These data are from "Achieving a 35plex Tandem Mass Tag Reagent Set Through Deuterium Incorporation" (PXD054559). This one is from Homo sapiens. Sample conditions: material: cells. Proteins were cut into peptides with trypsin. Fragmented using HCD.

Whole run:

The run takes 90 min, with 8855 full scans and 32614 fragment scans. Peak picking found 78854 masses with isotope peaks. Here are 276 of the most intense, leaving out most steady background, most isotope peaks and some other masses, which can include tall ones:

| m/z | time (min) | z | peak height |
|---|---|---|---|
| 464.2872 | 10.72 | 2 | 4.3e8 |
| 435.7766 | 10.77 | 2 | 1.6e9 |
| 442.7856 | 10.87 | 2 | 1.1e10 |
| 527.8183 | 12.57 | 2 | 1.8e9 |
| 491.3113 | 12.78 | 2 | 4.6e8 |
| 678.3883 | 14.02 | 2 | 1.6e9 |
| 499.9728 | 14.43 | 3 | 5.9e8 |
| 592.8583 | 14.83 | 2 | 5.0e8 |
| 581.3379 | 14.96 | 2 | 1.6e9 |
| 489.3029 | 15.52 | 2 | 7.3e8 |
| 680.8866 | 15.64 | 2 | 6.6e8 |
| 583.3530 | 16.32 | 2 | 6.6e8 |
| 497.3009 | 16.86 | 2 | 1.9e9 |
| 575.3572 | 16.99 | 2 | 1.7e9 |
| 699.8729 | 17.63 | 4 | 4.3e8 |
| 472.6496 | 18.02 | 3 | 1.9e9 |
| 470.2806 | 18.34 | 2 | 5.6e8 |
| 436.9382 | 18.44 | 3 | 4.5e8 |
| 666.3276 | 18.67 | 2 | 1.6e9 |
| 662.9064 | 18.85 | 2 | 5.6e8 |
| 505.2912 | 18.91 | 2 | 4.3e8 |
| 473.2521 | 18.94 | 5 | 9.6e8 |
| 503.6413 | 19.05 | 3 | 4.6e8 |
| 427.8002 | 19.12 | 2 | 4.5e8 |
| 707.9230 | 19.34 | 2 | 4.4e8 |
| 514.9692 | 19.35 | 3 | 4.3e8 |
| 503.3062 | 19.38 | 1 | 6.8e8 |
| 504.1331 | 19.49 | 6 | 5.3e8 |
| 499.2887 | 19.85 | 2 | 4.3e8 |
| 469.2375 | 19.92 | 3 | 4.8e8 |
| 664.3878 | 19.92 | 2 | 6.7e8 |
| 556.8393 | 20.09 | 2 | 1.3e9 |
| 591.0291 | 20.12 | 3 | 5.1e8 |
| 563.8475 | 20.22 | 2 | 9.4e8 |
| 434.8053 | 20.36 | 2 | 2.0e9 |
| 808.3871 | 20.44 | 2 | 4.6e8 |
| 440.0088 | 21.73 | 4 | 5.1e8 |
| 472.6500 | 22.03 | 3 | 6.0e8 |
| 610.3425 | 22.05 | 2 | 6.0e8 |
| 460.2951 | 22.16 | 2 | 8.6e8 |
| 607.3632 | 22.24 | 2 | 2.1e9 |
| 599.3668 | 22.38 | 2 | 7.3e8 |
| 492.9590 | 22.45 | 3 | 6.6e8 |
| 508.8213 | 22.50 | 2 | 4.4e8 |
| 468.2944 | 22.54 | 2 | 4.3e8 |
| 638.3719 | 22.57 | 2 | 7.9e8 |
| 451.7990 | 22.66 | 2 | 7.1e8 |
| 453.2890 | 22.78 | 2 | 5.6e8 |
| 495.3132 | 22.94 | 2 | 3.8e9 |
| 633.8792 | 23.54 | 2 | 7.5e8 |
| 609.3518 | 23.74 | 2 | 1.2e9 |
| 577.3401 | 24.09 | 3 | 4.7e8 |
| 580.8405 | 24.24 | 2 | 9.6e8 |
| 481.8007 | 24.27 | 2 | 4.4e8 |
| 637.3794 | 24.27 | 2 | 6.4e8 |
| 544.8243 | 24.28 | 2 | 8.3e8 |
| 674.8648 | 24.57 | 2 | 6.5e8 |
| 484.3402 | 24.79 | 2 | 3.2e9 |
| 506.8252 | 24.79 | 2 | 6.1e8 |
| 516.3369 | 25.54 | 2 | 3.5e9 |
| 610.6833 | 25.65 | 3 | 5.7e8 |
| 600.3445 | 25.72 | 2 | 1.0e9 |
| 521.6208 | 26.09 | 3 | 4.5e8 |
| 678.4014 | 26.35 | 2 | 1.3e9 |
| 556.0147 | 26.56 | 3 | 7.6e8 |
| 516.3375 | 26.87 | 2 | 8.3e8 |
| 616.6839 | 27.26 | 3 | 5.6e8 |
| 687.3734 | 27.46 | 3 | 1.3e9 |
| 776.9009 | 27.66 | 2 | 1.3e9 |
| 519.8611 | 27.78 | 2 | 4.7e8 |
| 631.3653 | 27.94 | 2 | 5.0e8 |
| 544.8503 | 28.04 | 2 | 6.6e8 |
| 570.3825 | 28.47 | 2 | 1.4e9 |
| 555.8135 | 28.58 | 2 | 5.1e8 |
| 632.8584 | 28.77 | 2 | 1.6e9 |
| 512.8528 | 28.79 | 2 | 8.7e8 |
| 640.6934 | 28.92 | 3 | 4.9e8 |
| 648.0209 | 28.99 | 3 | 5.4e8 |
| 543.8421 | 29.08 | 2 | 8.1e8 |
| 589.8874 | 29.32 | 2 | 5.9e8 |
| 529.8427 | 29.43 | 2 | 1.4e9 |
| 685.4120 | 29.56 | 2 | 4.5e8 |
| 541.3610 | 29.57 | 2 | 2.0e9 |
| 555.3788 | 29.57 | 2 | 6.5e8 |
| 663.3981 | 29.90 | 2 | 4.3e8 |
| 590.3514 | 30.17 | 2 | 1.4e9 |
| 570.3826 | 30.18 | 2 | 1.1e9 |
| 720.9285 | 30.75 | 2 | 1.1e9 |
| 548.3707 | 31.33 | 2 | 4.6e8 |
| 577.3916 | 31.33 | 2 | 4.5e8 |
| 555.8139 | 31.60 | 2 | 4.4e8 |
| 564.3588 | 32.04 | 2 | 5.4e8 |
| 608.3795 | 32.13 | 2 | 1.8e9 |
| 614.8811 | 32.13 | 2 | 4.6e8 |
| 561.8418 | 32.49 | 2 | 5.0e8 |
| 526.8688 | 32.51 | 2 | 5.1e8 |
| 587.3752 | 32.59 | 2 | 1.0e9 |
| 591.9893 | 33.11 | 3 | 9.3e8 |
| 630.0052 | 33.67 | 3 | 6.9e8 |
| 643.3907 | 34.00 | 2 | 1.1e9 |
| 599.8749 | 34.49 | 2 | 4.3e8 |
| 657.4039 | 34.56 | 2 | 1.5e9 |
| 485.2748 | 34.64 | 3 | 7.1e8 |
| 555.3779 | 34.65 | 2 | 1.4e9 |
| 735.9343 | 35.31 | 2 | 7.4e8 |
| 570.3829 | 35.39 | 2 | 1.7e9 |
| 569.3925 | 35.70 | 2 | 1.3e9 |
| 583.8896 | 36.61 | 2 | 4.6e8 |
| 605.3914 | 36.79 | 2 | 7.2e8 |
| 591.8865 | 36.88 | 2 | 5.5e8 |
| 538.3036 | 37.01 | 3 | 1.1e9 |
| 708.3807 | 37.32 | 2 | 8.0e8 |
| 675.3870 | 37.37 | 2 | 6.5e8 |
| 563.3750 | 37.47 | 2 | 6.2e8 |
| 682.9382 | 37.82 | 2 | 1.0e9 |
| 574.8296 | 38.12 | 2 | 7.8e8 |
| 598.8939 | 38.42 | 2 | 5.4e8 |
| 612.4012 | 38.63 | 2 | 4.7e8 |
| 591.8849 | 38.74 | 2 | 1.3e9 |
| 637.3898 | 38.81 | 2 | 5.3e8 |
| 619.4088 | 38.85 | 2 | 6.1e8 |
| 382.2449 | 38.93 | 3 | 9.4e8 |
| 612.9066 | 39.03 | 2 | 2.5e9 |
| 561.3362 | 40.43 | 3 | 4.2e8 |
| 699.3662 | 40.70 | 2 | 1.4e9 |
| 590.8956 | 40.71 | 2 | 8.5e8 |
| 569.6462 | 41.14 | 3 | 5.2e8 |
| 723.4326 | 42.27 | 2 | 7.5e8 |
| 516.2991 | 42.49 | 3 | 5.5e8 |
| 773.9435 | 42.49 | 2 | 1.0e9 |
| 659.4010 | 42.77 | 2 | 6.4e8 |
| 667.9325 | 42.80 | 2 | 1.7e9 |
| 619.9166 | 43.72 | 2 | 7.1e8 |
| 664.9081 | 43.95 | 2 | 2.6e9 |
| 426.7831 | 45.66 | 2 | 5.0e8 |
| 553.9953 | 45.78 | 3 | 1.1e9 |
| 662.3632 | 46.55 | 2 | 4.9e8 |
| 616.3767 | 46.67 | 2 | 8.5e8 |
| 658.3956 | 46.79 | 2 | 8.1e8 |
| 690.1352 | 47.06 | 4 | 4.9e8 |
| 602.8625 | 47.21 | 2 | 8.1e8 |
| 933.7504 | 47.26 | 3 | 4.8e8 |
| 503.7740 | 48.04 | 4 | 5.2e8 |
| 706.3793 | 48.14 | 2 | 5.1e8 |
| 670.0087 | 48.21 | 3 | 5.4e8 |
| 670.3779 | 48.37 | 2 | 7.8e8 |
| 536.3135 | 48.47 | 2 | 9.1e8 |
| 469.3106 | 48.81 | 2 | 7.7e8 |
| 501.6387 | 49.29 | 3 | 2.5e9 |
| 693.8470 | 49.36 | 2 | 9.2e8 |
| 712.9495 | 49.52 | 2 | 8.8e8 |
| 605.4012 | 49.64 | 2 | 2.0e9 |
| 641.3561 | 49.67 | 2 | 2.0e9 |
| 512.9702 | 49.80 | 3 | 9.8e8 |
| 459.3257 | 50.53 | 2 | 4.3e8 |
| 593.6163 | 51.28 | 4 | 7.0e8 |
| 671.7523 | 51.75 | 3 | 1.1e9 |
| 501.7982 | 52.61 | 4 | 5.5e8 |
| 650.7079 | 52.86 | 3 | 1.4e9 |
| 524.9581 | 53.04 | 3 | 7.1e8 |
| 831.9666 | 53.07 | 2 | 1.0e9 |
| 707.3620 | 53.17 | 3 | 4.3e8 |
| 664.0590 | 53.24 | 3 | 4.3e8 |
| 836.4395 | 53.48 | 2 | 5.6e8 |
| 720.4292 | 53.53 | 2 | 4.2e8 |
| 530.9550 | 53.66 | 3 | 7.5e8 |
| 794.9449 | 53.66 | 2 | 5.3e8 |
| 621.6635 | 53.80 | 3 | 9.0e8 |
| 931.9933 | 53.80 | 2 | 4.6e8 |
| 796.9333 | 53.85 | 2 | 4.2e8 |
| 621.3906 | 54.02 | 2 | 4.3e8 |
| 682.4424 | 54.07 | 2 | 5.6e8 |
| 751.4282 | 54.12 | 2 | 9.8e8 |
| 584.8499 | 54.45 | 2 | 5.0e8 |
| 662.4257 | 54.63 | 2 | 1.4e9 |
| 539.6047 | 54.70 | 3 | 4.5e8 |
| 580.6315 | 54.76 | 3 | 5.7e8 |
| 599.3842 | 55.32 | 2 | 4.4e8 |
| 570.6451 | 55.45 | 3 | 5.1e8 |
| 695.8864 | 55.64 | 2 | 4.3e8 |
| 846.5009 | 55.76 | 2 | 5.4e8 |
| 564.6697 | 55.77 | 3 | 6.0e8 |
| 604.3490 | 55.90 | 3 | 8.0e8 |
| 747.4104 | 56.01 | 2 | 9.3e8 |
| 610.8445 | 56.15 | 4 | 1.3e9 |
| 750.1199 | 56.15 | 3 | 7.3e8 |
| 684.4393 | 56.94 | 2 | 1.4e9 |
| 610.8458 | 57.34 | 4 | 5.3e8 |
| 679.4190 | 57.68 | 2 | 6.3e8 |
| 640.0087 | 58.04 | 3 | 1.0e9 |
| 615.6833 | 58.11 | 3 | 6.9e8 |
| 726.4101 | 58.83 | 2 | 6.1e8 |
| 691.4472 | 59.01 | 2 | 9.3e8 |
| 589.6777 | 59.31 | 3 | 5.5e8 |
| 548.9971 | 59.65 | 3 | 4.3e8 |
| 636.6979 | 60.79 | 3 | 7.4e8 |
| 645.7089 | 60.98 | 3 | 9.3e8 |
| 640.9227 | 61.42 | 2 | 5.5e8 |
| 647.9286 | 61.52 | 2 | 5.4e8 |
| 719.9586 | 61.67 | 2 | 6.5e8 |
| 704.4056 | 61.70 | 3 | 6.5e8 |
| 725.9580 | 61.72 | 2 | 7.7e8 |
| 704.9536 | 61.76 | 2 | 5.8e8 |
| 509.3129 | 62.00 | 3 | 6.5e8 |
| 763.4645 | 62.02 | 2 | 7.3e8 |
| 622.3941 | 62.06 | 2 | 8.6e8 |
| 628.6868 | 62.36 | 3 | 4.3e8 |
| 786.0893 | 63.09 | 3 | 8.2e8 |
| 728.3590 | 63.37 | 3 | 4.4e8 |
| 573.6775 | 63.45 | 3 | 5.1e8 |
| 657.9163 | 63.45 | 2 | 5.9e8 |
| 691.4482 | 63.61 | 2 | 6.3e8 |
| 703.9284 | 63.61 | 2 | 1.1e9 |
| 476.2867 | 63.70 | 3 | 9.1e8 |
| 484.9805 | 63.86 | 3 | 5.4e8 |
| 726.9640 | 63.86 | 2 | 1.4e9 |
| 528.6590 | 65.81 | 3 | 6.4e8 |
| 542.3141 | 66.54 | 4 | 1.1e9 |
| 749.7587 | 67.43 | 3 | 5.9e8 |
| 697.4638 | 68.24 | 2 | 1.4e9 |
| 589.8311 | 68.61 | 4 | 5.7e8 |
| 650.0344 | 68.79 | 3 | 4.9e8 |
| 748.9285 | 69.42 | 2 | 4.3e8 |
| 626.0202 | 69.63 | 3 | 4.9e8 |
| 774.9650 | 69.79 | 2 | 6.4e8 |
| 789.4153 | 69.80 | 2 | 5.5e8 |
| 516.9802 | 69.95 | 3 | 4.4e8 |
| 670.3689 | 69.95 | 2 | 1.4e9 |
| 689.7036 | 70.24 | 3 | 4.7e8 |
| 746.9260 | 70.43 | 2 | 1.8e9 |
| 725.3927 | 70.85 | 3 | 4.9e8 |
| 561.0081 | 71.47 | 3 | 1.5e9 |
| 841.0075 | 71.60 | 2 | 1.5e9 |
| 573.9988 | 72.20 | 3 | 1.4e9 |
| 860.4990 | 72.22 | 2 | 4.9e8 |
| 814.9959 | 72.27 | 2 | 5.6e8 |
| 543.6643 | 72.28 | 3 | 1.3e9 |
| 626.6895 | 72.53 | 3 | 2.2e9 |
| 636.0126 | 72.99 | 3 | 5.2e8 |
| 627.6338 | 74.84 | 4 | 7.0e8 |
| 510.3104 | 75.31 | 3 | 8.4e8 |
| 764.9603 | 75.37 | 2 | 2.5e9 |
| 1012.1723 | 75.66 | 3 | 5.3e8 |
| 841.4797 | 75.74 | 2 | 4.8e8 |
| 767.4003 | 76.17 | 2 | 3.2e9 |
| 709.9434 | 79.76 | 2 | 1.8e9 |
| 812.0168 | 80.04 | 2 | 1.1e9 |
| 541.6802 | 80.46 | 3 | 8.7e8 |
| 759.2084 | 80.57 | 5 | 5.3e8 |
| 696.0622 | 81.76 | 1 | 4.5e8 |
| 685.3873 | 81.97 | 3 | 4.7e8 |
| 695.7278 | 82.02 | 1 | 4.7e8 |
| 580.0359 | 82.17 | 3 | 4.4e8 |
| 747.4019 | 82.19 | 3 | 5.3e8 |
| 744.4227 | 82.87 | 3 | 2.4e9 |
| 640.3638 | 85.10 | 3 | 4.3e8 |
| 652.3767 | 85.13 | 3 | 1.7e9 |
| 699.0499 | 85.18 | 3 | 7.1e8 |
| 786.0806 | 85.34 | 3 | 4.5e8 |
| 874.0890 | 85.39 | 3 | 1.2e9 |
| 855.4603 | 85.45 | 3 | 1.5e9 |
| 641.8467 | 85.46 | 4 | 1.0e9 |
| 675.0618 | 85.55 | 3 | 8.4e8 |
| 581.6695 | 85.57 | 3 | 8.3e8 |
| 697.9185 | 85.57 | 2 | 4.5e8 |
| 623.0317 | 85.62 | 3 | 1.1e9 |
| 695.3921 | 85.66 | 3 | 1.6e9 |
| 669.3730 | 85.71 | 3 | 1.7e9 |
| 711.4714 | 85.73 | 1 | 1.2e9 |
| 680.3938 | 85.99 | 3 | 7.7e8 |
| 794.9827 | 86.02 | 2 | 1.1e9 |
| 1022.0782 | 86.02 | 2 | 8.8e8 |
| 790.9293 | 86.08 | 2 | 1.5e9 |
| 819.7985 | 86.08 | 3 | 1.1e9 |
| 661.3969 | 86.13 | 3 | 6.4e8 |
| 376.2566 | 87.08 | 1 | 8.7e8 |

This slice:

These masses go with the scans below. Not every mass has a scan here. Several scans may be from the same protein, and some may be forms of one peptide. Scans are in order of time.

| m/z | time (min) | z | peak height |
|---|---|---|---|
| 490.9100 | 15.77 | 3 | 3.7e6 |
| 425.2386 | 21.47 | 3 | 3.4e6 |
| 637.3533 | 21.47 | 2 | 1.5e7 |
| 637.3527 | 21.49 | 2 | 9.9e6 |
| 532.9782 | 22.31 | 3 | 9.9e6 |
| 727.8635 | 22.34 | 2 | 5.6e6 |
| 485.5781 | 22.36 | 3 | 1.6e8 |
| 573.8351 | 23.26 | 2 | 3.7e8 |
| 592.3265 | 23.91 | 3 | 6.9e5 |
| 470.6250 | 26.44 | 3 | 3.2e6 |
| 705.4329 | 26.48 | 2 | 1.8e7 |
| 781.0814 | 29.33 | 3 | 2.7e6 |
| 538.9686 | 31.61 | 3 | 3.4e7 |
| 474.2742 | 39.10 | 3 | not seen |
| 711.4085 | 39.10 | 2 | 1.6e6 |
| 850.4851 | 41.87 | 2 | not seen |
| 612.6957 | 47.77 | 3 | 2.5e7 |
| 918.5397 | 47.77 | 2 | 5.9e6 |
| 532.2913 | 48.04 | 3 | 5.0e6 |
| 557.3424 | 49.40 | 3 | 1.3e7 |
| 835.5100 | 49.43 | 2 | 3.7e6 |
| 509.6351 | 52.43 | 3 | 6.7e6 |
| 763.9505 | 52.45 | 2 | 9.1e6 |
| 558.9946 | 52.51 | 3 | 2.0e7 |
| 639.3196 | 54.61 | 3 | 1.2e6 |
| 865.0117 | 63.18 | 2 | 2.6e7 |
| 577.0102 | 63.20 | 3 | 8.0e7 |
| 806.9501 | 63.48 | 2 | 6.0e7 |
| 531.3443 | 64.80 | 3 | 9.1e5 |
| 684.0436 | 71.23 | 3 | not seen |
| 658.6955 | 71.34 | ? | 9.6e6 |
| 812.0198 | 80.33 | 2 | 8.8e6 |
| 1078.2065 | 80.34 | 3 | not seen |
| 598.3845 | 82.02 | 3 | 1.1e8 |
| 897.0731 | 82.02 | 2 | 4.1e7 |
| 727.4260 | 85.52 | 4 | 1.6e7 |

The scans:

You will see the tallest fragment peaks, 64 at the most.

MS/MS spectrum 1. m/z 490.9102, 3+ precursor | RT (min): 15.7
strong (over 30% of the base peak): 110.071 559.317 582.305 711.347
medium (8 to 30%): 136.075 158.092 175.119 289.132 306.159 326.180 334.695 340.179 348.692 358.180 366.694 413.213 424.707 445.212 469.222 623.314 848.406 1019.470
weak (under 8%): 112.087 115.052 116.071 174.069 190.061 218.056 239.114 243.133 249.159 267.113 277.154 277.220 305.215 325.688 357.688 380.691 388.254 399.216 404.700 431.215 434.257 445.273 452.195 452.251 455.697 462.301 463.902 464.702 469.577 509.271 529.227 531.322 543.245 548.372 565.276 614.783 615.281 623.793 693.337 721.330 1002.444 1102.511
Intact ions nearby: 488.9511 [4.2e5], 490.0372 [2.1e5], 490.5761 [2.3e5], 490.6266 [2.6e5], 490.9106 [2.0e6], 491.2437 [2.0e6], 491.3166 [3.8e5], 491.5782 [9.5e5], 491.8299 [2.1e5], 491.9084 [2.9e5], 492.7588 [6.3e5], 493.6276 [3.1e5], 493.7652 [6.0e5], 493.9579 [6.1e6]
Possible peptides:
1) (tmtpro)-M(ox)GNHELYMR | firm
From: Ezrin (EZR, P15311) (or a close relative)
Marked peaks: {"immonium H": 110.071, "immonium R-NH3": 112.087, "immonium Y": 136.075, "y1-NH3": 158.092, "y1": 175.119, "internal EL": 243.133, "internal LY-CO": 249.159, "internal LY": 277.154, "y2-NH3": 289.132, "intact tag": 305.215, "y2": 306.159, "b4++": 380.691, "y6++": 424.707, "b5++": 445.212, "b2-CH4SO": 445.273, "y3-NH3": 452.195, "b1": 452.251, "y3": 469.222, "precursor-CH4SO+++": 469.577, "b2": 509.271, "b3-CH4SO": 559.317, "y4-NH3": 565.276, "y4": 582.305, "b3": 623.314, "y5-H2O": 693.337, "y5": 711.347, "y6": 848.406, "y8-NH3": 1002.444, "y8": 1019.470}

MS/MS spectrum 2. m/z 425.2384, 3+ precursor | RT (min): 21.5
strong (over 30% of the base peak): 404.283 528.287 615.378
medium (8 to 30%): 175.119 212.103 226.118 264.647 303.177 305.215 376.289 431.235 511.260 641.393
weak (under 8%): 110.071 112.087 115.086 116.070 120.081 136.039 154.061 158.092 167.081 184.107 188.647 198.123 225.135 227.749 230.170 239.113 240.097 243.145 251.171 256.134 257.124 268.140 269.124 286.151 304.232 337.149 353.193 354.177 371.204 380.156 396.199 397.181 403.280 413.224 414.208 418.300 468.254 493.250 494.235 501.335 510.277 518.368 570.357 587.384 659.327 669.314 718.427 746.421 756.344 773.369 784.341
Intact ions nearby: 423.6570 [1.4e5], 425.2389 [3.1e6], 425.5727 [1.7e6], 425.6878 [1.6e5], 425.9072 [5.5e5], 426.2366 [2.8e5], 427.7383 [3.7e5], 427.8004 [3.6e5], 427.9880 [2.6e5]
Possible peptides:
1) (tmtpro)-VPNMPQQR | firm
From: Ataxin-2 (ATXN2, Q99700)
Marked peaks: {"immonium R-NH3": 112.087, "y1-NH3": 158.092, "y1": 175.119, "internal PN-CO": 184.107, "internal PQ-CO": 198.123, "internal PN": 212.103, "internal PQ": 226.118, "y4-NH3++": 256.134, "internal QQ": 257.124, "y4++": 264.647, "y2-NH3": 286.151, "y2": 303.177, "intact tag": 305.215, "internal PQQ": 354.177, "a1": 376.289, "b1": 404.283, "y3-H2O": 413.224, "y3-NH3": 414.208, "y3": 431.235, "b2": 501.335, "y4-H2O": 510.277, "y4-NH3": 511.260, "y4": 528.287, "a3": 587.384, "b3": 615.378, "y5": 659.327, "a4": 718.427, "b4": 746.421, "y6-NH3": 756.344, "y6": 773.369}

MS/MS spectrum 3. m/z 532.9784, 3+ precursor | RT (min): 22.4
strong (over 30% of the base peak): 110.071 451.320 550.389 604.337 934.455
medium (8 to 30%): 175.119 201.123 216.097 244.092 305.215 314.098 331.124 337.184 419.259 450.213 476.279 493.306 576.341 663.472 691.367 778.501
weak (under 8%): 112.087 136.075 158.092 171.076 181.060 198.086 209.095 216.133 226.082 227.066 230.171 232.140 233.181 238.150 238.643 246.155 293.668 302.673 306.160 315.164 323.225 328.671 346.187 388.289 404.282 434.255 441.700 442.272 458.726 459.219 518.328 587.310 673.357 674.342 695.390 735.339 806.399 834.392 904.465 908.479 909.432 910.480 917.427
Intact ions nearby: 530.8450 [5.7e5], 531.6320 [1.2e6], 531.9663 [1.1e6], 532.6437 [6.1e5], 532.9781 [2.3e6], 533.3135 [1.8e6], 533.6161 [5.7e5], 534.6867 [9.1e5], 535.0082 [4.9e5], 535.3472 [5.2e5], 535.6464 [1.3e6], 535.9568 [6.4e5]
Possible peptides:
1) (tmtpro)-NGQSQDLVK(tmtpro) | firm
From: Dynamin-binding protein (DNMBP, Q6XZF7)
Marked peaks: {"internal QS-H2O": 198.086, "internal QS": 216.097, "internal QD": 244.092, "intact tag": 305.215, "internal SQD": 331.124, "b1": 419.259, "y1": 451.320, "b2": 476.279, "y2": 550.389, "a3": 576.341, "b3-NH3": 587.310, "b3": 604.337, "y3": 663.472, "b4-H2O": 673.357, "b4-NH3": 674.342, "b4": 691.367, "y4": 778.501, "b6-NH3": 917.427, "b6": 934.455}

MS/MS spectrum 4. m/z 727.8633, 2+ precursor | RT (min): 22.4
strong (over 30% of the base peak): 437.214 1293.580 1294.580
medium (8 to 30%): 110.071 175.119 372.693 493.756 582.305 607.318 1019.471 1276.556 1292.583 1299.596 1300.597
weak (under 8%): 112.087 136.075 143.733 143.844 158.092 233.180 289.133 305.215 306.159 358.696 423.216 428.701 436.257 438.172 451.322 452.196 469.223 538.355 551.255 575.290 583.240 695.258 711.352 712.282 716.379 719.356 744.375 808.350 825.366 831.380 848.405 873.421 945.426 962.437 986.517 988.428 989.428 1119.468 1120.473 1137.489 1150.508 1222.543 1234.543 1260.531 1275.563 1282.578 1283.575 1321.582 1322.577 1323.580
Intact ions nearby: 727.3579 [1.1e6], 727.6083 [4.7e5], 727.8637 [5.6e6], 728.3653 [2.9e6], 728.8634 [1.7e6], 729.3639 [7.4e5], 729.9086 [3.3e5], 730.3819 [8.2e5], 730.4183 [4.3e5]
Compared with scan 1, the neutral mass is about 16.00 Da lighter. Shared peaks include that scan's y1, y2, y3, y4, y5, y6 and y8. Shifted by that mass, divided by the ion's charge: scan 1's b1 to 436.257, b3 to 607.318, b4++ to 372.693, b5++ to 437.214.
Possible peptides:
1) (tmtpro)-MGNHELYMR | firm
From: Ezrin (EZR, P15311) (or a close relative)
Marked peaks: {"immonium H": 110.071, "immonium R-NH3": 112.087, "immonium Y": 136.075, "y1-NH3": 158.092, "y1": 175.119, "y2-NH3": 289.133, "intact tag": 305.215, "y2": 306.159, "b4++": 372.693, "b5-NH3++": 428.701, "b1": 436.257, "b5++": 437.214, "internal GNHE": 438.172, "y3-NH3": 452.196, "y3": 469.223, "b6++": 493.756, "b7++": 575.290, "y4": 582.305, "b3": 607.318, "y5": 711.352, "a4": 716.379, "precursor-NH3++": 719.356, "b4": 744.375, "y6-NH3": 831.380, "y6": 848.405, "b5": 873.421, "y7-NH3": 945.426, "y7": 962.437, "b6": 986.517, "y8": 1019.471}

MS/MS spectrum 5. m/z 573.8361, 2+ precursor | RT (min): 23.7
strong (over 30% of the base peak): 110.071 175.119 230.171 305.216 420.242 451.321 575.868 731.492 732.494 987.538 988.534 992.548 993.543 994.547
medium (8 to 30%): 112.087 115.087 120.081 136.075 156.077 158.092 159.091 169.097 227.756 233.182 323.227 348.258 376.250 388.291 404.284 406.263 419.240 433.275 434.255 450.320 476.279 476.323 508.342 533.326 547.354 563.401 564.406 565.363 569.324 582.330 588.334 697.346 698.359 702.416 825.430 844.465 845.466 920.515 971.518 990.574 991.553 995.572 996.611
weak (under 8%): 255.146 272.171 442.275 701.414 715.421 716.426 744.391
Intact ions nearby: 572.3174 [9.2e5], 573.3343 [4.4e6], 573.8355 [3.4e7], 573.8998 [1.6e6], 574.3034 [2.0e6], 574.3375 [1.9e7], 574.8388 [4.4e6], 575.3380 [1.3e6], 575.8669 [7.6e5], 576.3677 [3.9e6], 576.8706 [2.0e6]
Possible peptides: not identified

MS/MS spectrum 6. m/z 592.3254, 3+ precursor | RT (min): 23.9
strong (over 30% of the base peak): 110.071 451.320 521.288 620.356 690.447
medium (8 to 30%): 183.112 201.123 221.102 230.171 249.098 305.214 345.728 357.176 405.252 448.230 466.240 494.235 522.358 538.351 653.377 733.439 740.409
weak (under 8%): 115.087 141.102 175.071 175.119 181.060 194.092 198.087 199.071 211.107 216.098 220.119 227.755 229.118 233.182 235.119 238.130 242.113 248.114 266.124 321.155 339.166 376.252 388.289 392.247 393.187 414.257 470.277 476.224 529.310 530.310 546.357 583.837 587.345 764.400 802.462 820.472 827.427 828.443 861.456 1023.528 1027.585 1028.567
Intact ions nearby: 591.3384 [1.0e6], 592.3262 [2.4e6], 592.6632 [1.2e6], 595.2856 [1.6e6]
Possible peptides:
1) (tmtpro)-SEVLSQSSDSK(tmtpro) | firm
From: Isoform 3 of Mitogen-activated protein kinase kinase kinase kinase 4 (MAP4K4, O95819-3) (or a close relative)
Marked peaks: {"intact tag": 305.214, "b1": 392.247, "y1": 451.320, "b2": 521.288, "y2": 538.351, "b3": 620.356, "y3": 653.377, "b4": 733.439, "y4": 740.409, "b5-H2O": 802.462, "b5": 820.472}

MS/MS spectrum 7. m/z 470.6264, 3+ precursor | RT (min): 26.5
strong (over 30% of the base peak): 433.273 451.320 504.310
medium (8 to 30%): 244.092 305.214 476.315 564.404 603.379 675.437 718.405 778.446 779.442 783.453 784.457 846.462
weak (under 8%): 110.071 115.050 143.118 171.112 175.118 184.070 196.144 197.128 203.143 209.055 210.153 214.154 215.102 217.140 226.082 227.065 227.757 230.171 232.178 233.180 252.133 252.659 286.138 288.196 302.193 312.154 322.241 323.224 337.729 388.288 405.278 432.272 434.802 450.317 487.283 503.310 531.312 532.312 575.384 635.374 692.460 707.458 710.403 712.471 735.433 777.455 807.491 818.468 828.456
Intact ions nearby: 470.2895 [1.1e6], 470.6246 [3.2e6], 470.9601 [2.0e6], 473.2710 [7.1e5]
Possible peptides:
1) (tmtpro)-QAVDQIK(tmtpro) | firm
From: Ezrin (EZR, P15311)
Marked peaks: {"internal AV-CO": 143.118, "internal AV": 171.112, "internal VD": 215.102, "internal DQ": 244.092, "internal AVD": 286.138, "intact tag": 305.214, "a1": 405.278, "b1": 433.273, "y1": 451.320, "a2": 476.315, "b2-NH3": 487.283, "b2": 504.310, "y2": 564.404, "a3": 575.384, "b3": 603.379, "y3-NH3": 675.437, "y3": 692.460, "b4": 718.405, "y4": 807.491, "a5": 818.468, "b5-H2O": 828.456, "b5": 846.462}

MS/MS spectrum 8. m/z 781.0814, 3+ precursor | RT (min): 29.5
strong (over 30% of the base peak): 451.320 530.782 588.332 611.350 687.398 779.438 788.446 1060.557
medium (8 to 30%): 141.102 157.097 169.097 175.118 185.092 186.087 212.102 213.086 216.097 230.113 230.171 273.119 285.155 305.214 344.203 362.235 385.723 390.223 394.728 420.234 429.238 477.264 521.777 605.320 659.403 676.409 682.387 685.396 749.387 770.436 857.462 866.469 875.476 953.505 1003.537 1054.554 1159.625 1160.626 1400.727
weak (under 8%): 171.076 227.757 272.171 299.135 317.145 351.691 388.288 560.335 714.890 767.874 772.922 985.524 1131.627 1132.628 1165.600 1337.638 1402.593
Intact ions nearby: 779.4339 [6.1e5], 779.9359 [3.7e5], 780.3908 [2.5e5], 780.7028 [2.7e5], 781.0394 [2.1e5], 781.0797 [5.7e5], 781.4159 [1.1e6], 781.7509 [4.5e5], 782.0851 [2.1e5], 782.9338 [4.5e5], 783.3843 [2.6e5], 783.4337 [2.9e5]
Possible peptides:
1) (tmtpro)-GPEVTSQGVQTSSPAC(cam)K(tmtpro) | firm
From: Ataxin-2 (ATXN2, Q99700)
Marked peaks: {"internal PA-CO": 141.102, "internal GV": 157.097, "internal PA": 169.097, "internal SP": 185.092, "internal QG": 186.087, "internal QT-H2O": 212.102, "internal SQ": 216.097, "internal QT": 230.113, "internal SQG": 273.119, "internal QGV": 285.155, "internal TSQ-H2O": 299.135, "intact tag": 305.214, "internal TSQ": 317.145, "b1": 362.235, "y4++": 390.223, "y1": 451.320, "a3": 560.335, "b3": 588.332, "y2": 611.350, "a4": 659.403, "y3": 682.387, "b4": 687.398, "b5-H2O": 770.436, "y4": 779.438, "b5": 788.446, "b6-H2O": 857.462, "y5": 866.469, "b6": 875.476, "y6": 953.505, "b7-H2O": 985.524, "b7": 1003.537, "y7": 1054.554, "b8": 1060.557, "a9": 1131.627, "a9 isotope": 1132.628, "b9": 1159.625, "b9 isotope": 1160.626}

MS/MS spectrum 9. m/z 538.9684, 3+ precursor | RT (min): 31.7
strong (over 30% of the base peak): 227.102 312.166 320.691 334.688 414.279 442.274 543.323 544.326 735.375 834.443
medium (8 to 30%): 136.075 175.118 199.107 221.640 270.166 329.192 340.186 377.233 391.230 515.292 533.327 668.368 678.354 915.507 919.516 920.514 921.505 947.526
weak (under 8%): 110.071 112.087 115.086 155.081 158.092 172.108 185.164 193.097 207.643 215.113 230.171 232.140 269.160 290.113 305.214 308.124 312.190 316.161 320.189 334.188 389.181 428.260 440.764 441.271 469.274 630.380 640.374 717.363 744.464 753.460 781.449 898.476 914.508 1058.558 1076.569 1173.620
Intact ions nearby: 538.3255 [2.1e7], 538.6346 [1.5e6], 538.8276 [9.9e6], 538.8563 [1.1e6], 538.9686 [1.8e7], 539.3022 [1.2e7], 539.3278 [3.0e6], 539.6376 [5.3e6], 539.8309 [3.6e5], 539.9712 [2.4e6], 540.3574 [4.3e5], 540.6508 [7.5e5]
Possible peptides:
1) (tmtpro)-HPEIVGYSVPGR | firm
From: Dynamin-binding protein (DNMBP, Q6XZF7)
Marked peaks: {"immonium H": 110.071, "immonium R-NH3": 112.087, "immonium Y": 136.075, "internal PG": 155.081, "y1-NH3": 158.092, "y1": 175.118, "internal PE-CO": 199.107, "y2-NH3": 215.113, "b1++": 221.640, "internal PE": 227.102, "y2": 232.140, "b2++": 270.166, "internal GYS-H2O": 290.113, "intact tag": 305.214, "internal GYS": 308.124, "y3-NH3": 312.166, "y3": 329.192, "b3++": 334.688, "internal PEI": 340.186, "b4++": 391.230, "a1": 414.279, "y4": 428.260, "b5++": 440.764, "b1": 442.274, "b6++": 469.274, "y5": 515.292, "a3": 640.374, "b3": 668.368, "y6": 678.354, "y7-H2O": 717.363, "y7": 735.375, "a4": 753.460, "b4": 781.449, "y8": 834.443, "y9": 947.526, "y10-H2O": 1058.558, "y10": 1076.569, "y11": 1173.620}

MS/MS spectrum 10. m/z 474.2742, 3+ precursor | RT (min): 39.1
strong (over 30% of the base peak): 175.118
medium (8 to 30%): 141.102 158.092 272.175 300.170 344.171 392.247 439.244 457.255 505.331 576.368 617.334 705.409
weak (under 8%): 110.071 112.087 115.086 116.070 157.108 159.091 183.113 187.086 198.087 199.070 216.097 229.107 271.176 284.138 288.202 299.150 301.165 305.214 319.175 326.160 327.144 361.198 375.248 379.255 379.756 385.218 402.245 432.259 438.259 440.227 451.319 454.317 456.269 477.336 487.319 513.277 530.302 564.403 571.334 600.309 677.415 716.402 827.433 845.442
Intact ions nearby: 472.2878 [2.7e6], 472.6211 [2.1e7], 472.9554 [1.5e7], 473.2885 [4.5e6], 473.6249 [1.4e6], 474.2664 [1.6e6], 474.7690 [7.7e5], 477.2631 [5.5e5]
Possible peptides:
1) (tmtpro)-SIAEVSQNLR | firm
From: Treslin (TICRR, Q7Z2Z1)
Marked peaks: {"immonium R-NH3": 112.087, "y1-H2O": 157.108, "y1-NH3": 158.092, "y1": 175.118, "internal SQ-H2O": 198.087, "internal SQ": 216.097, "y2-NH3": 271.176, "y2": 288.202, "y5-H2O++": 300.170, "intact tag": 305.214, "y3-NH3": 385.218, "b1": 392.247, "y3": 402.245, "a2": 477.336, "b2-H2O": 487.319, "b2": 505.331, "y4-NH3": 513.277, "y4": 530.302, "b3": 576.368, "y5-NH3": 600.309, "y5": 617.334, "a4": 677.415, "b4": 705.409, "y6": 716.402, "y7-H2O": 827.433, "y7": 845.442}

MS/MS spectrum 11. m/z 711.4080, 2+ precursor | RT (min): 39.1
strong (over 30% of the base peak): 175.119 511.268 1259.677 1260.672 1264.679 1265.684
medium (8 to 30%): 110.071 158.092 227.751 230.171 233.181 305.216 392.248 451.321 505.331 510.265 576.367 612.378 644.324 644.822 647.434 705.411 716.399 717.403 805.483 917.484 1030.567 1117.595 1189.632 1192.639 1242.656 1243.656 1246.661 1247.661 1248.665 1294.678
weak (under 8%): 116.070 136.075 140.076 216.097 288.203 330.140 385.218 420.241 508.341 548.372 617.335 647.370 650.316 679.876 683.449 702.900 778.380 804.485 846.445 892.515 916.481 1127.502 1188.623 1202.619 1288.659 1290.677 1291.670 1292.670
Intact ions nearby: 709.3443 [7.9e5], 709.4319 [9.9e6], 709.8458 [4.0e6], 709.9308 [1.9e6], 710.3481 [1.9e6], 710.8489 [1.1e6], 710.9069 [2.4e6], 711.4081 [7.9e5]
Possible peptides:
1) (tmtpro)-SIAEVSQNLR isolated at M+1 | firm
From: Treslin (TICRR, Q7Z2Z1)
Marked peaks: {"y1-NH3": 158.092, "y1": 175.119, "y2": 288.203, "intact tag": 305.216, "y3-NH3": 385.218, "b1": 392.248, "b2": 505.331, "a3": 548.372, "b3": 576.367, "y5": 617.335, "b4": 705.411, "y6": 716.399, "y6 isotope": 717.403, "b5": 804.485, "b5 isotope": 805.483, "y8": 916.481, "y8 isotope": 917.484}

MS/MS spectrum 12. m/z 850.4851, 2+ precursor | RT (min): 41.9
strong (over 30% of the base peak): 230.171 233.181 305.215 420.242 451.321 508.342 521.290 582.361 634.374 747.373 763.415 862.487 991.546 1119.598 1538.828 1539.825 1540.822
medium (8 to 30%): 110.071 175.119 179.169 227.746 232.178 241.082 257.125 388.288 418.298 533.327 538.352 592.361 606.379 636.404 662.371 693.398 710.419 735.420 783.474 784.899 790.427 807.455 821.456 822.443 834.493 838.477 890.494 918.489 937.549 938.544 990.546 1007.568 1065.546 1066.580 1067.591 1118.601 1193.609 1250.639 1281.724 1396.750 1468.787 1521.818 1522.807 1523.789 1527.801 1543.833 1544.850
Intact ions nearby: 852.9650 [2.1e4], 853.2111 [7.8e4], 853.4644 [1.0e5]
Possible peptides:
1) (tmtpro)-DTIEVQQMK(tmtpro) | good
From: Ezrin (EZR, P15311) (or a close relative)
Marked peaks: {"intact tag": 305.215, "b1": 420.242, "y1": 451.321, "b2": 521.290, "y2": 582.361, "a3": 606.379, "b3": 634.374, "y3-NH3": 693.398, "y3": 710.419, "a4": 735.420, "b4": 763.415, "y4-NH3": 821.456, "a5": 834.493, "y4": 838.477, "b5": 862.487, "y5": 937.549, "b6": 990.546, "y6": 1066.580, "b7": 1118.601}

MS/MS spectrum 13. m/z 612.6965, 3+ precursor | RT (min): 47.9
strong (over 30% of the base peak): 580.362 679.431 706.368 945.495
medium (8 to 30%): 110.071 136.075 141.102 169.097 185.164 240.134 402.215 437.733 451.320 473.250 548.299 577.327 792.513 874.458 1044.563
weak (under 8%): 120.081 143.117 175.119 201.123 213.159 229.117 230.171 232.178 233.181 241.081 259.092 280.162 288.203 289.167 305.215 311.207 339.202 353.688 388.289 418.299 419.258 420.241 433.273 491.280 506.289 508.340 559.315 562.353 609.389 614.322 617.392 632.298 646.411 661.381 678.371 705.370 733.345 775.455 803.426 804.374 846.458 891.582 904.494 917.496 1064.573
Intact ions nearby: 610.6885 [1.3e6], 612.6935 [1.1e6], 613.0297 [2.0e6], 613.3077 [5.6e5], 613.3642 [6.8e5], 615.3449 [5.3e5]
Possible peptides:
1) (tmtpro)-NSAEPAAVIVEK(tmtpro) | firm
From: Poly(A) polymerase gamma (PAPOLG, Q9BWT3)
Marked peaks: {"internal PA-CO": 141.102, "internal PA": 169.097, "internal VI-CO": 185.164, "internal VE-CO": 201.123, "internal VI": 213.159, "internal VE": 229.117, "internal PAA": 240.134, "intact tag": 305.215, "internal PAAV": 339.202, "b1": 419.258, "y1": 451.320, "b2": 506.289, "b3-H2O": 559.315, "y2-H2O": 562.353, "b3": 577.327, "y2": 580.362, "a4": 678.371, "y3": 679.431, "b4": 706.368, "y4": 792.513, "b5": 803.426, "a6": 846.458, "b6": 874.458, "y5": 891.582, "a7": 917.496, "b7": 945.495, "b8": 1044.563}

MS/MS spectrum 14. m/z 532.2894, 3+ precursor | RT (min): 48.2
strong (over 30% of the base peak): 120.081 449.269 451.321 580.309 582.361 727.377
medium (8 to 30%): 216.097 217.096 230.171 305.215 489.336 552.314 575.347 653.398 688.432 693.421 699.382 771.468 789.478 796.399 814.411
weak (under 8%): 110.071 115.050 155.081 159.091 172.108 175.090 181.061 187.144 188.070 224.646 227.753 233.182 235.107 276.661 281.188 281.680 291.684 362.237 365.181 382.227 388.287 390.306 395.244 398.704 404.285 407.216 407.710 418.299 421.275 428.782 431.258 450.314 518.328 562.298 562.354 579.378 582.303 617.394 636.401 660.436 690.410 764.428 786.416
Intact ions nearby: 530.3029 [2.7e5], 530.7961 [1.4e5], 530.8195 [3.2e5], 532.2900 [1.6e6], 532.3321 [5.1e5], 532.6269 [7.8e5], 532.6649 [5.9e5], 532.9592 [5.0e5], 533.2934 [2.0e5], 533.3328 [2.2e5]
Possible peptides:
1) (tmtpro)-GSMFSQAMK(tmtpro) | firm
From: A-kinase anchor protein 10, mitochondrial (AKAP10, O43572)
Marked peaks: {"immonium F": 120.081, "internal SQ": 216.097, "internal FS-H2O": 217.096, "internal FS": 235.107, "y2++": 291.684, "intact tag": 305.215, "b1": 362.237, "a2": 421.275, "b2-H2O": 431.258, "b2": 449.269, "y1": 451.321, "a3": 552.314, "b3-H2O": 562.298, "b3": 580.309, "y2": 582.361, "y3": 653.398, "a4": 699.382, "b4": 727.377, "y4-NH3": 764.428, "a5": 786.416, "b5-H2O": 796.399, "b5": 814.411}

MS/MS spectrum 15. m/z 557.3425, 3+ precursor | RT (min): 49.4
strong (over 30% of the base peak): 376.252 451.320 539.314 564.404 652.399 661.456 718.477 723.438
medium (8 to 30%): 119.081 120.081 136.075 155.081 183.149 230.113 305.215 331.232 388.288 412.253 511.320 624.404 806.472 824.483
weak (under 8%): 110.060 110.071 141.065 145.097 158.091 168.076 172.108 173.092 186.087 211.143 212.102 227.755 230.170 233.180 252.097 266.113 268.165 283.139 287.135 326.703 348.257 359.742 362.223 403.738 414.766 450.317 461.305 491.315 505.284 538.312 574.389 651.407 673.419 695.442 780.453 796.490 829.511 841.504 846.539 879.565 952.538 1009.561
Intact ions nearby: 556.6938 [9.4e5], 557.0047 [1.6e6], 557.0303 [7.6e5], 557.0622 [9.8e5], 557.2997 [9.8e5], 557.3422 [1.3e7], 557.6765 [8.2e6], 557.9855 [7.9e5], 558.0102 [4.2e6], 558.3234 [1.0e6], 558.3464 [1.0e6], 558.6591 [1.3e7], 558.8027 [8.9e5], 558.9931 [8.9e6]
Possible peptides:
1) (tmtpro)-AYIATQGPLK(tmtpro) | firm
From: Receptor-type tyrosine-protein phosphatase gamma (PTPRG, P23470)
Marked peaks: {"immonium Y": 136.075, "internal AT-CO": 145.097, "internal GP": 155.081, "internal QG-CO": 158.091, "internal AT": 173.092, "internal PL-CO": 183.149, "internal QG": 186.087, "internal PL": 211.143, "internal TQ-H2O": 212.102, "internal TQ": 230.113, "internal GPL": 268.165, "internal QGP": 283.139, "internal TQG": 287.135, "intact tag": 305.215, "y3++": 331.232, "a1": 348.257, "y4++": 359.742, "b1": 376.252, "y1": 451.320, "a2": 511.320, "b2": 539.314, "y2": 564.404, "a3": 624.404, "b3": 652.399, "y3": 661.456, "a4": 695.442, "y4": 718.477, "b4": 723.438, "a5": 796.490, "b5-H2O": 806.472, "b5": 824.483, "y5-NH3": 829.511, "y5": 846.539, "b6": 952.538, "b7": 1009.561}

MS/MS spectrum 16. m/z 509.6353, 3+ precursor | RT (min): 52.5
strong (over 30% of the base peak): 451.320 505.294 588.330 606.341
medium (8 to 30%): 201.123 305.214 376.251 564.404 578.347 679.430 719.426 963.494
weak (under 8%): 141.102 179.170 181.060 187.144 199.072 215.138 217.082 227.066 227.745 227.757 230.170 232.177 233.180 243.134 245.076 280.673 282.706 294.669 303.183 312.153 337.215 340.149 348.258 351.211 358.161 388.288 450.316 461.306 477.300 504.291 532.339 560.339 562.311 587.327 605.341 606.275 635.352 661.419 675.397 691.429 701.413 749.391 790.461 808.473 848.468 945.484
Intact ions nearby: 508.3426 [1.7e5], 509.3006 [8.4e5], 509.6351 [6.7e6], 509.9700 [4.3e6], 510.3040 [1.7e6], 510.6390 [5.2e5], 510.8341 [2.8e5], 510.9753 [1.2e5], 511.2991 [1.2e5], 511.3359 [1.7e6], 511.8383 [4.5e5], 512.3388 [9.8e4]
Possible peptides:
1) (tmtpro)-AETLEDLK(tmtpro) | firm
From: Dynamin-binding protein (DNMBP, Q6XZF7)
Marked peaks: {"internal TL-CO": 187.144, "internal TL": 215.138, "internal ED-CO": 217.082, "internal ED-H2O": 227.066, "internal LE": 243.134, "internal ED": 245.076, "y2++": 282.706, "intact tag": 305.214, "internal LED-H2O": 340.149, "a1": 348.258, "internal LED": 358.161, "b1": 376.251, "y1": 451.320, "a2": 477.300, "b2": 505.294, "y2": 564.404, "a3": 578.347, "b3-H2O": 588.330, "b3": 606.341, "y3-H2O": 661.419, "y3": 679.430, "a4": 691.429, "b4-H2O": 701.413, "b4": 719.426, "y4-H2O": 790.461, "y4": 808.473, "b5": 848.468, "b6-H2O": 945.484, "b6": 963.494}

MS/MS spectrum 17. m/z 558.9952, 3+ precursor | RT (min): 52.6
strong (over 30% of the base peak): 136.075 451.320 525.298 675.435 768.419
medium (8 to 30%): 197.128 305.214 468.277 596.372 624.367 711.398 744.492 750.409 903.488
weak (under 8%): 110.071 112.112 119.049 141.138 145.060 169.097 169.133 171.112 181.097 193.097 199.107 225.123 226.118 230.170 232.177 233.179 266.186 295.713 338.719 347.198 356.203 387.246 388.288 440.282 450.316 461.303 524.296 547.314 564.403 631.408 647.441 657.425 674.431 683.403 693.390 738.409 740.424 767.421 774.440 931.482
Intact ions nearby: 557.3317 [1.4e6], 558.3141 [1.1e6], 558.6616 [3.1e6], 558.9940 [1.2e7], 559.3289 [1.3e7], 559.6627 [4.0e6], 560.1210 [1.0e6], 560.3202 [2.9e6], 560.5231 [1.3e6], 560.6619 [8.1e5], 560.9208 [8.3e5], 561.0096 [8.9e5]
Possible peptides:
1) (tmtpro)-YGVSGYPT(-h2o)LK(tmtpro) | good
From: Protein disulfide-isomerase A3 (PDIA3, P30101)
Marked peaks: {"immonium Y": 136.075, "internal SG": 145.060, "internal T(-h2o)L-CO": 169.133, "internal PT(-h2o)": 181.097, "internal T(-h2o)L": 197.128, "intact tag": 305.214, "a1": 440.282, "y1": 451.320, "b1": 468.277, "b2": 525.298, "y2": 564.403, "a3": 596.372, "b3": 624.367, "y3": 647.441, "a4": 683.403, "b4-H2O": 693.390, "b4": 711.398, "a5": 740.424, "y4": 744.492, "b5-H2O": 750.409, "b5": 768.419, "a6": 903.488, "b6": 931.482}

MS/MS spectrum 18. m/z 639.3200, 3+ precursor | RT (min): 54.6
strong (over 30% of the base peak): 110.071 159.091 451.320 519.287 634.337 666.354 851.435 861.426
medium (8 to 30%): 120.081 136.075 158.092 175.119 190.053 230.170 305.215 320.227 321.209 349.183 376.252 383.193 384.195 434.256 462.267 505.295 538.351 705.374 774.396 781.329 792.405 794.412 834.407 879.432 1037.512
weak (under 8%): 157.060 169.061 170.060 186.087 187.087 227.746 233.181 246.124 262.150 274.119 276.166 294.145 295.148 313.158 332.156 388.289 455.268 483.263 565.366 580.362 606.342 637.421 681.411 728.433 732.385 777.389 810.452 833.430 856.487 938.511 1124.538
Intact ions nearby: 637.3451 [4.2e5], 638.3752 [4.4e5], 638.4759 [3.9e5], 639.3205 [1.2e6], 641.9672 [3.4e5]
Possible peptides:
1) (tmtpro)-AEEASSWGQFGLSSR | firm
From: Treslin (TICRR, Q7Z2Z1)
Marked peaks: {"immonium F": 120.081, "y1-NH3": 158.092, "immonium W": 159.091, "y1": 175.119, "internal GQ": 186.087, "internal SW-CO": 246.124, "y2": 262.150, "internal SW": 274.119, "intact tag": 305.215, "y3-NH3": 332.156, "y3": 349.183, "b1": 376.252, "y4": 462.267, "b2": 505.295, "y5": 519.287, "a3": 606.342, "b3": 634.337, "y6": 666.354, "b4": 705.374, "b5-H2O": 774.396, "y7-NH3": 777.389, "b5": 792.405, "y7": 794.412, "y8-H2O": 833.430, "y8-NH3": 834.407, "y8": 851.435, "b6-H2O": 861.426, "b6": 879.432, "y9": 1037.512, "y10": 1124.538}

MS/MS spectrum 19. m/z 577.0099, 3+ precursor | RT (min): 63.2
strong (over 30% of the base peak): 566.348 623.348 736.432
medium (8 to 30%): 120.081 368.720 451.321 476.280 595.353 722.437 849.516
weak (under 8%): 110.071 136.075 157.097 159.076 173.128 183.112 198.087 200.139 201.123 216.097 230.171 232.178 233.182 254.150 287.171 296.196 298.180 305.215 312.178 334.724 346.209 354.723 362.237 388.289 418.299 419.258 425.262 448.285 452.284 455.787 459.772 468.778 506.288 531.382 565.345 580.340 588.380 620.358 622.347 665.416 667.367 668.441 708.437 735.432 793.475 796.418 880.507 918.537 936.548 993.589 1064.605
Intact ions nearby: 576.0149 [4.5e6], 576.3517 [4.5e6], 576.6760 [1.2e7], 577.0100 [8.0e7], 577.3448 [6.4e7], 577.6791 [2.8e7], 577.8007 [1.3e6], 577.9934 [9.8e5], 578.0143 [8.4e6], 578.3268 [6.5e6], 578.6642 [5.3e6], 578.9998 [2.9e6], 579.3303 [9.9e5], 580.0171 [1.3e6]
Possible peptides:
1) (tmtpro)-GNFILSAGVDK(tmtpro) | firm
From: F-box-like/WD repeat-containing protein TBL1XR1 (TBL1XR1, Q9BZK7)
Marked peaks: {"immonium F": 120.081, "internal GV": 157.097, "internal SA": 159.076, "internal LS-CO": 173.128, "internal LS-H2O": 183.112, "internal SAG-H2O": 198.087, "internal LS": 201.123, "internal SAG": 216.097, "intact tag": 305.215, "b1": 362.237, "a2": 448.285, "y1": 451.321, "b2": 476.280, "y2": 566.348, "a3": 595.353, "b3": 623.348, "y3": 665.416, "a4": 708.437, "y4": 722.437, "b4": 736.432, "y5": 793.475, "b5": 849.516, "y6": 880.507, "b6-H2O": 918.537, "b6": 936.548, "y7": 993.589, "b8": 1064.605}

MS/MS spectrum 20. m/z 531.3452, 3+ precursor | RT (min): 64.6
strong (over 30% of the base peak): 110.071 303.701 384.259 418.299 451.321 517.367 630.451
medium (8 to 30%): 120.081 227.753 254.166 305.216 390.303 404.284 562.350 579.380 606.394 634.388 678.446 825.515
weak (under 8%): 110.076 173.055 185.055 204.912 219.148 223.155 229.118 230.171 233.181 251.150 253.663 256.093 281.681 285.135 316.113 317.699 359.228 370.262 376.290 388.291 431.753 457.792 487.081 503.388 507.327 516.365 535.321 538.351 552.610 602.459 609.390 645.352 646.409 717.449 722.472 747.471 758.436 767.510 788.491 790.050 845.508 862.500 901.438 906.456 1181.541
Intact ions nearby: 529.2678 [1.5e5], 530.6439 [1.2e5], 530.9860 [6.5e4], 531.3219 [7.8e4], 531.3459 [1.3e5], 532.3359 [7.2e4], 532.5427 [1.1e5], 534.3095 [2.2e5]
Possible peptides:
1) (tmtpro)-VLLHFVQK(tmtpro) | firm
From: Prostamide/prostaglandin F synthase (PRXL2B, Q8TBF2)
Marked peaks: {"immonium H": 110.071, "immonium F": 120.081, "internal LH-CO": 223.155, "internal LH": 251.150, "y2-NH3++": 281.681, "internal HF": 285.135, "intact tag": 305.216, "a1": 376.290, "b4++": 384.259, "b1": 404.284, "y1": 451.321, "b5++": 457.792, "b6++": 507.327, "b2": 517.367, "y2-NH3": 562.350, "y2": 579.380, "a3": 602.459, "b3": 630.451, "y3": 678.446, "b4": 767.510, "y4": 825.515}

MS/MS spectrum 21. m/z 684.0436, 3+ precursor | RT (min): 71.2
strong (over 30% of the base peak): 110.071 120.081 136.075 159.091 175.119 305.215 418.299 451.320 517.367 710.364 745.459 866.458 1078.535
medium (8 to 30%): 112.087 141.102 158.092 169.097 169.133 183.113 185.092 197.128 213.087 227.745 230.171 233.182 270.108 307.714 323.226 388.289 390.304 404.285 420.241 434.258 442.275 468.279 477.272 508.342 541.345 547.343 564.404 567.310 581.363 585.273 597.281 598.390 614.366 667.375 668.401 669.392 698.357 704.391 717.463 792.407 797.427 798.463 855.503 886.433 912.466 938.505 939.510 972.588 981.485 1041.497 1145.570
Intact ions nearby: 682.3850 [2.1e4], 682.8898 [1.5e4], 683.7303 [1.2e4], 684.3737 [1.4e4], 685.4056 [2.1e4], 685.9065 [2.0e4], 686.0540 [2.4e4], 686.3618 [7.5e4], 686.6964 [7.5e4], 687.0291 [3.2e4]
Possible peptides:
1) (tmtpro)-IVPMLNPDGVINGNHR | firm
From: Cytosolic carboxypeptidase 1 (AGTPBP1, Q9UPW5)
Marked peaks: {"immonium H": 110.071, "immonium R-NH3": 112.087, "y1-NH3": 158.092, "y1": 175.119, "internal PDG": 270.108, "intact tag": 305.215, "a1": 390.304, "b1": 418.299, "b2": 517.367, "y5": 597.281, "y6": 710.364, "a4": 717.463, "b4": 745.459, "y7-NH3": 792.407, "y8": 866.458, "b15++": 938.505, "b6": 972.588, "y9": 981.485, "y10": 1078.535}

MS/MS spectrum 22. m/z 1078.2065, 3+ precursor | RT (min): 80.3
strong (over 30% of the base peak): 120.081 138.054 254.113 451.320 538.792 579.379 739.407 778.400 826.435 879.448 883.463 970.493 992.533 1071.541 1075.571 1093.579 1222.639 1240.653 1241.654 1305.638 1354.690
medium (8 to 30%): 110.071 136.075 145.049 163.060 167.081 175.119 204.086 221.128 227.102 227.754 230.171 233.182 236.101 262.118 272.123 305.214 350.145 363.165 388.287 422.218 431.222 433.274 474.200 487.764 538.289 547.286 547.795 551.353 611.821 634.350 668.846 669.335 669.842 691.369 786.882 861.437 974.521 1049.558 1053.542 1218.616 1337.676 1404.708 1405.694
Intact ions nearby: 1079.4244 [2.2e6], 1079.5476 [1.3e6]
Possible peptides:
1) (tmtpro)-QNSGSTLTFNPSSMAVSFTSGSC(cam)QK(tmtpro) isolated at M+1 | firm
From: Dynamin-binding protein (DNMBP, Q6XZF7)
Marked peaks: {"immonium F": 120.081, "internal PSS-H2O": 254.113, "internal FN": 262.118, "internal PSS": 272.123, "intact tag": 305.214, "internal TFN": 363.165, "b1": 433.274, "y1": 451.320, "internal PSSMA": 474.200, "y2": 579.379, "b3": 634.350, "b4": 691.369, "y3": 739.407, "b5": 778.400, "y4": 826.435, "b6-H2O": 861.437, "b6": 879.448, "y5": 883.463, "y6": 970.493, "b7-H2O": 974.521, "b7": 992.533, "y7": 1071.541, "b8-H2O": 1075.571, "b8": 1093.579, "y8": 1218.616, "b9-H2O": 1222.639, "b9": 1240.653, "b9 isotope": 1241.654, "y9": 1305.638, "b10-NH3": 1337.676, "b10": 1354.690, "y10": 1404.708}

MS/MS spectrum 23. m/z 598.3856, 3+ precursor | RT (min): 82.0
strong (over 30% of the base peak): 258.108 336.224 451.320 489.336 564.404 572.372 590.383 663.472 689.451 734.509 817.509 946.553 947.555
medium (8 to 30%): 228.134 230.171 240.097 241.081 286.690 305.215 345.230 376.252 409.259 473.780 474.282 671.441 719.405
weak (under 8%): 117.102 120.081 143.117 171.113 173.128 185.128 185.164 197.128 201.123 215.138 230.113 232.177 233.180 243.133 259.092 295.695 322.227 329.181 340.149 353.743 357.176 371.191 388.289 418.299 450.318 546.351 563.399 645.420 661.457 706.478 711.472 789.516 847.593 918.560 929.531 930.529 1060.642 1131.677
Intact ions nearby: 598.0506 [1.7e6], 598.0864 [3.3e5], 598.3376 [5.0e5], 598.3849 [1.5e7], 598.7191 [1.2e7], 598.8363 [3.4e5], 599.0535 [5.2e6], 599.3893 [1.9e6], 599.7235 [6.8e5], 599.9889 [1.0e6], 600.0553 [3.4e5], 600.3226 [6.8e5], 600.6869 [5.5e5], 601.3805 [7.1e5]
Possible peptides:
1) (tmtpro)-AITVQEIAVLK(tmtpro) | firm
From: Pseudouridylate synthase 7 homolog (PUS7, Q96PZ0)
Marked peaks: {"internal AV-CO": 143.117, "internal AV": 171.113, "internal TV-CO": 173.128, "internal IA": 185.128, "internal IT-H2O": 197.128, "internal TV": 201.123, "internal IT": 215.138, "internal VQ": 228.134, "internal QE-CO": 230.113, "internal QE-H2O": 240.097, "internal EI": 243.133, "internal QE": 258.108, "intact tag": 305.215, "internal TVQ": 329.181, "internal VQE": 357.176, "internal QEI": 371.191, "b1": 376.252, "y1": 451.320, "b2": 489.336, "y2": 564.404, "b3-H2O": 572.372, "b3": 590.383, "a4": 661.457, "y3": 663.472, "b4-H2O": 671.441, "b4": 689.451, "y4": 734.509, "a5": 789.516, "b5": 817.509, "y5": 847.593, "a6": 918.560, "b6-NH3": 929.531, "b6": 946.553, "b6 isotope": 947.555}

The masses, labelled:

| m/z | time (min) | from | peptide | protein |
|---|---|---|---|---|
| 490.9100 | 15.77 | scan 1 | (tmtpro)-M(ox)GNHELYMR | EZR (or a close relative) |
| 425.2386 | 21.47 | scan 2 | (tmtpro)-VPNMPQQR | ATXN2 |
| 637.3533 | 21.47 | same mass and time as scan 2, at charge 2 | (tmtpro)-VPNMPQQR | ATXN2 |
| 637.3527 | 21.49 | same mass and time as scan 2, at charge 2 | (tmtpro)-VPNMPQQR | ATXN2 |
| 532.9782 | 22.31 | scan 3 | (tmtpro)-NGQSQDLVK(tmtpro) | DNMBP |
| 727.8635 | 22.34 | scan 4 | (tmtpro)-MGNHELYMR | EZR (or a close relative) |
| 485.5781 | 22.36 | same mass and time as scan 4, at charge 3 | (tmtpro)-MGNHELYMR | EZR (or a close relative) |
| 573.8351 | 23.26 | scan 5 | not assigned | - |
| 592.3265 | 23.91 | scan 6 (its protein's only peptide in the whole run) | (tmtpro)-SEVLSQSSDSK(tmtpro) | MAP4K4 (or a close relative) (rests on one peptide) |
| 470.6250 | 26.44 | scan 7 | (tmtpro)-QAVDQIK(tmtpro) | EZR |
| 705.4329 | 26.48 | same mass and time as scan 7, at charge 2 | (tmtpro)-QAVDQIK(tmtpro) | EZR |
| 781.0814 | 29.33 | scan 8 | (tmtpro)-GPEVTSQGVQTSSPAC(cam)K(tmtpro) | ATXN2 |
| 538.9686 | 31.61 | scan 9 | (tmtpro)-HPEIVGYSVPGR | DNMBP |
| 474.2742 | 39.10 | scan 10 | (tmtpro)-SIAEVSQNLR | TICRR |
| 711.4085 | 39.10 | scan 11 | (tmtpro)-SIAEVSQNLR isolated at M+1 | TICRR |
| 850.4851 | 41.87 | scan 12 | (tmtpro)-DTIEVQQMK(tmtpro) | EZR (or a close relative) |
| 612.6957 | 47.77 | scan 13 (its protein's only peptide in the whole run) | (tmtpro)-NSAEPAAVIVEK(tmtpro) | PAPOLG (rests on one peptide) |
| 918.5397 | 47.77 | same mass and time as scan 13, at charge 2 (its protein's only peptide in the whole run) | (tmtpro)-NSAEPAAVIVEK(tmtpro) | PAPOLG (rests on one peptide) |
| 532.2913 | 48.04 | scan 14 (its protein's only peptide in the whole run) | (tmtpro)-GSMFSQAMK(tmtpro) | AKAP10 (rests on one peptide) |
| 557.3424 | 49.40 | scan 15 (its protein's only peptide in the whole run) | (tmtpro)-AYIATQGPLK(tmtpro) | PTPRG (rests on one peptide) |
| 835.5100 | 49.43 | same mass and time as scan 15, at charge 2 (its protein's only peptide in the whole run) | (tmtpro)-AYIATQGPLK(tmtpro) | PTPRG (rests on one peptide) |
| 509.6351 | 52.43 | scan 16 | (tmtpro)-AETLEDLK(tmtpro) | DNMBP |
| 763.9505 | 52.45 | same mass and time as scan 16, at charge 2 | (tmtpro)-AETLEDLK(tmtpro) | DNMBP |
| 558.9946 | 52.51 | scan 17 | (tmtpro)-YGVSGYPT(-h2o)LK(tmtpro) | PDIA3 |
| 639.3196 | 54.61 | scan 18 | (tmtpro)-AEEASSWGQFGLSSR | TICRR |
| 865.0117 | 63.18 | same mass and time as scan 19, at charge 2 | (tmtpro)-GNFILSAGVDK(tmtpro) | TBL1XR1 |
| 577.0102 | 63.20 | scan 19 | (tmtpro)-GNFILSAGVDK(tmtpro) | TBL1XR1 |
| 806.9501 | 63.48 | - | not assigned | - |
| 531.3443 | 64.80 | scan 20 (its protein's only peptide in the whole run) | (tmtpro)-VLLHFVQK(tmtpro) | PRXL2B (rests on one peptide) |
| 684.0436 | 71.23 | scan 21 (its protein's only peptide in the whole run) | (tmtpro)-IVPMLNPDGVINGNHR | AGTPBP1 (rests on one peptide) |
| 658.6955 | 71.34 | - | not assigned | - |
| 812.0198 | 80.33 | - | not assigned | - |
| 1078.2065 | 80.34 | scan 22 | (tmtpro)-QNSGSTLTFNPSSMAVSFTSGSC(cam)QK(tmtpro) isolated at M+1 | DNMBP |
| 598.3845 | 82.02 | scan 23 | (tmtpro)-AITVQEIAVLK(tmtpro) | PUS7 |
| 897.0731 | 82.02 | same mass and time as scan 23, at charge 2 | (tmtpro)-AITVQEIAVLK(tmtpro) | PUS7 |
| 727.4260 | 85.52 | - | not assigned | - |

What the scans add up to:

- Scans 1, 4, 7 and 12: 3 peptides of Ezrin (EZR, P15311). These scans cover residues 285-293, 298-306 and 406-412 of its 586 residues. 2 of the peptides could also come from a close relative.
- Scans 2 and 8: 2 peptides of Ataxin-2 (ATXN2, Q99700). These scans cover residues 877-893 and 1000-1007 of its 1313 residues.
- Scans 3, 9, 16 and 22: 4 peptides of Dynamin-binding protein (DNMBP, Q6XZF7). These scans cover residues 729-736, 1377-1401 and 1471-1491 of its 1577 residues.
- Scans 10, 11 and 18: 2 peptides of Treslin (TICRR, Q7Z2Z1). These scans cover residues 865-874 and 1759-1773 of its 1910 residues.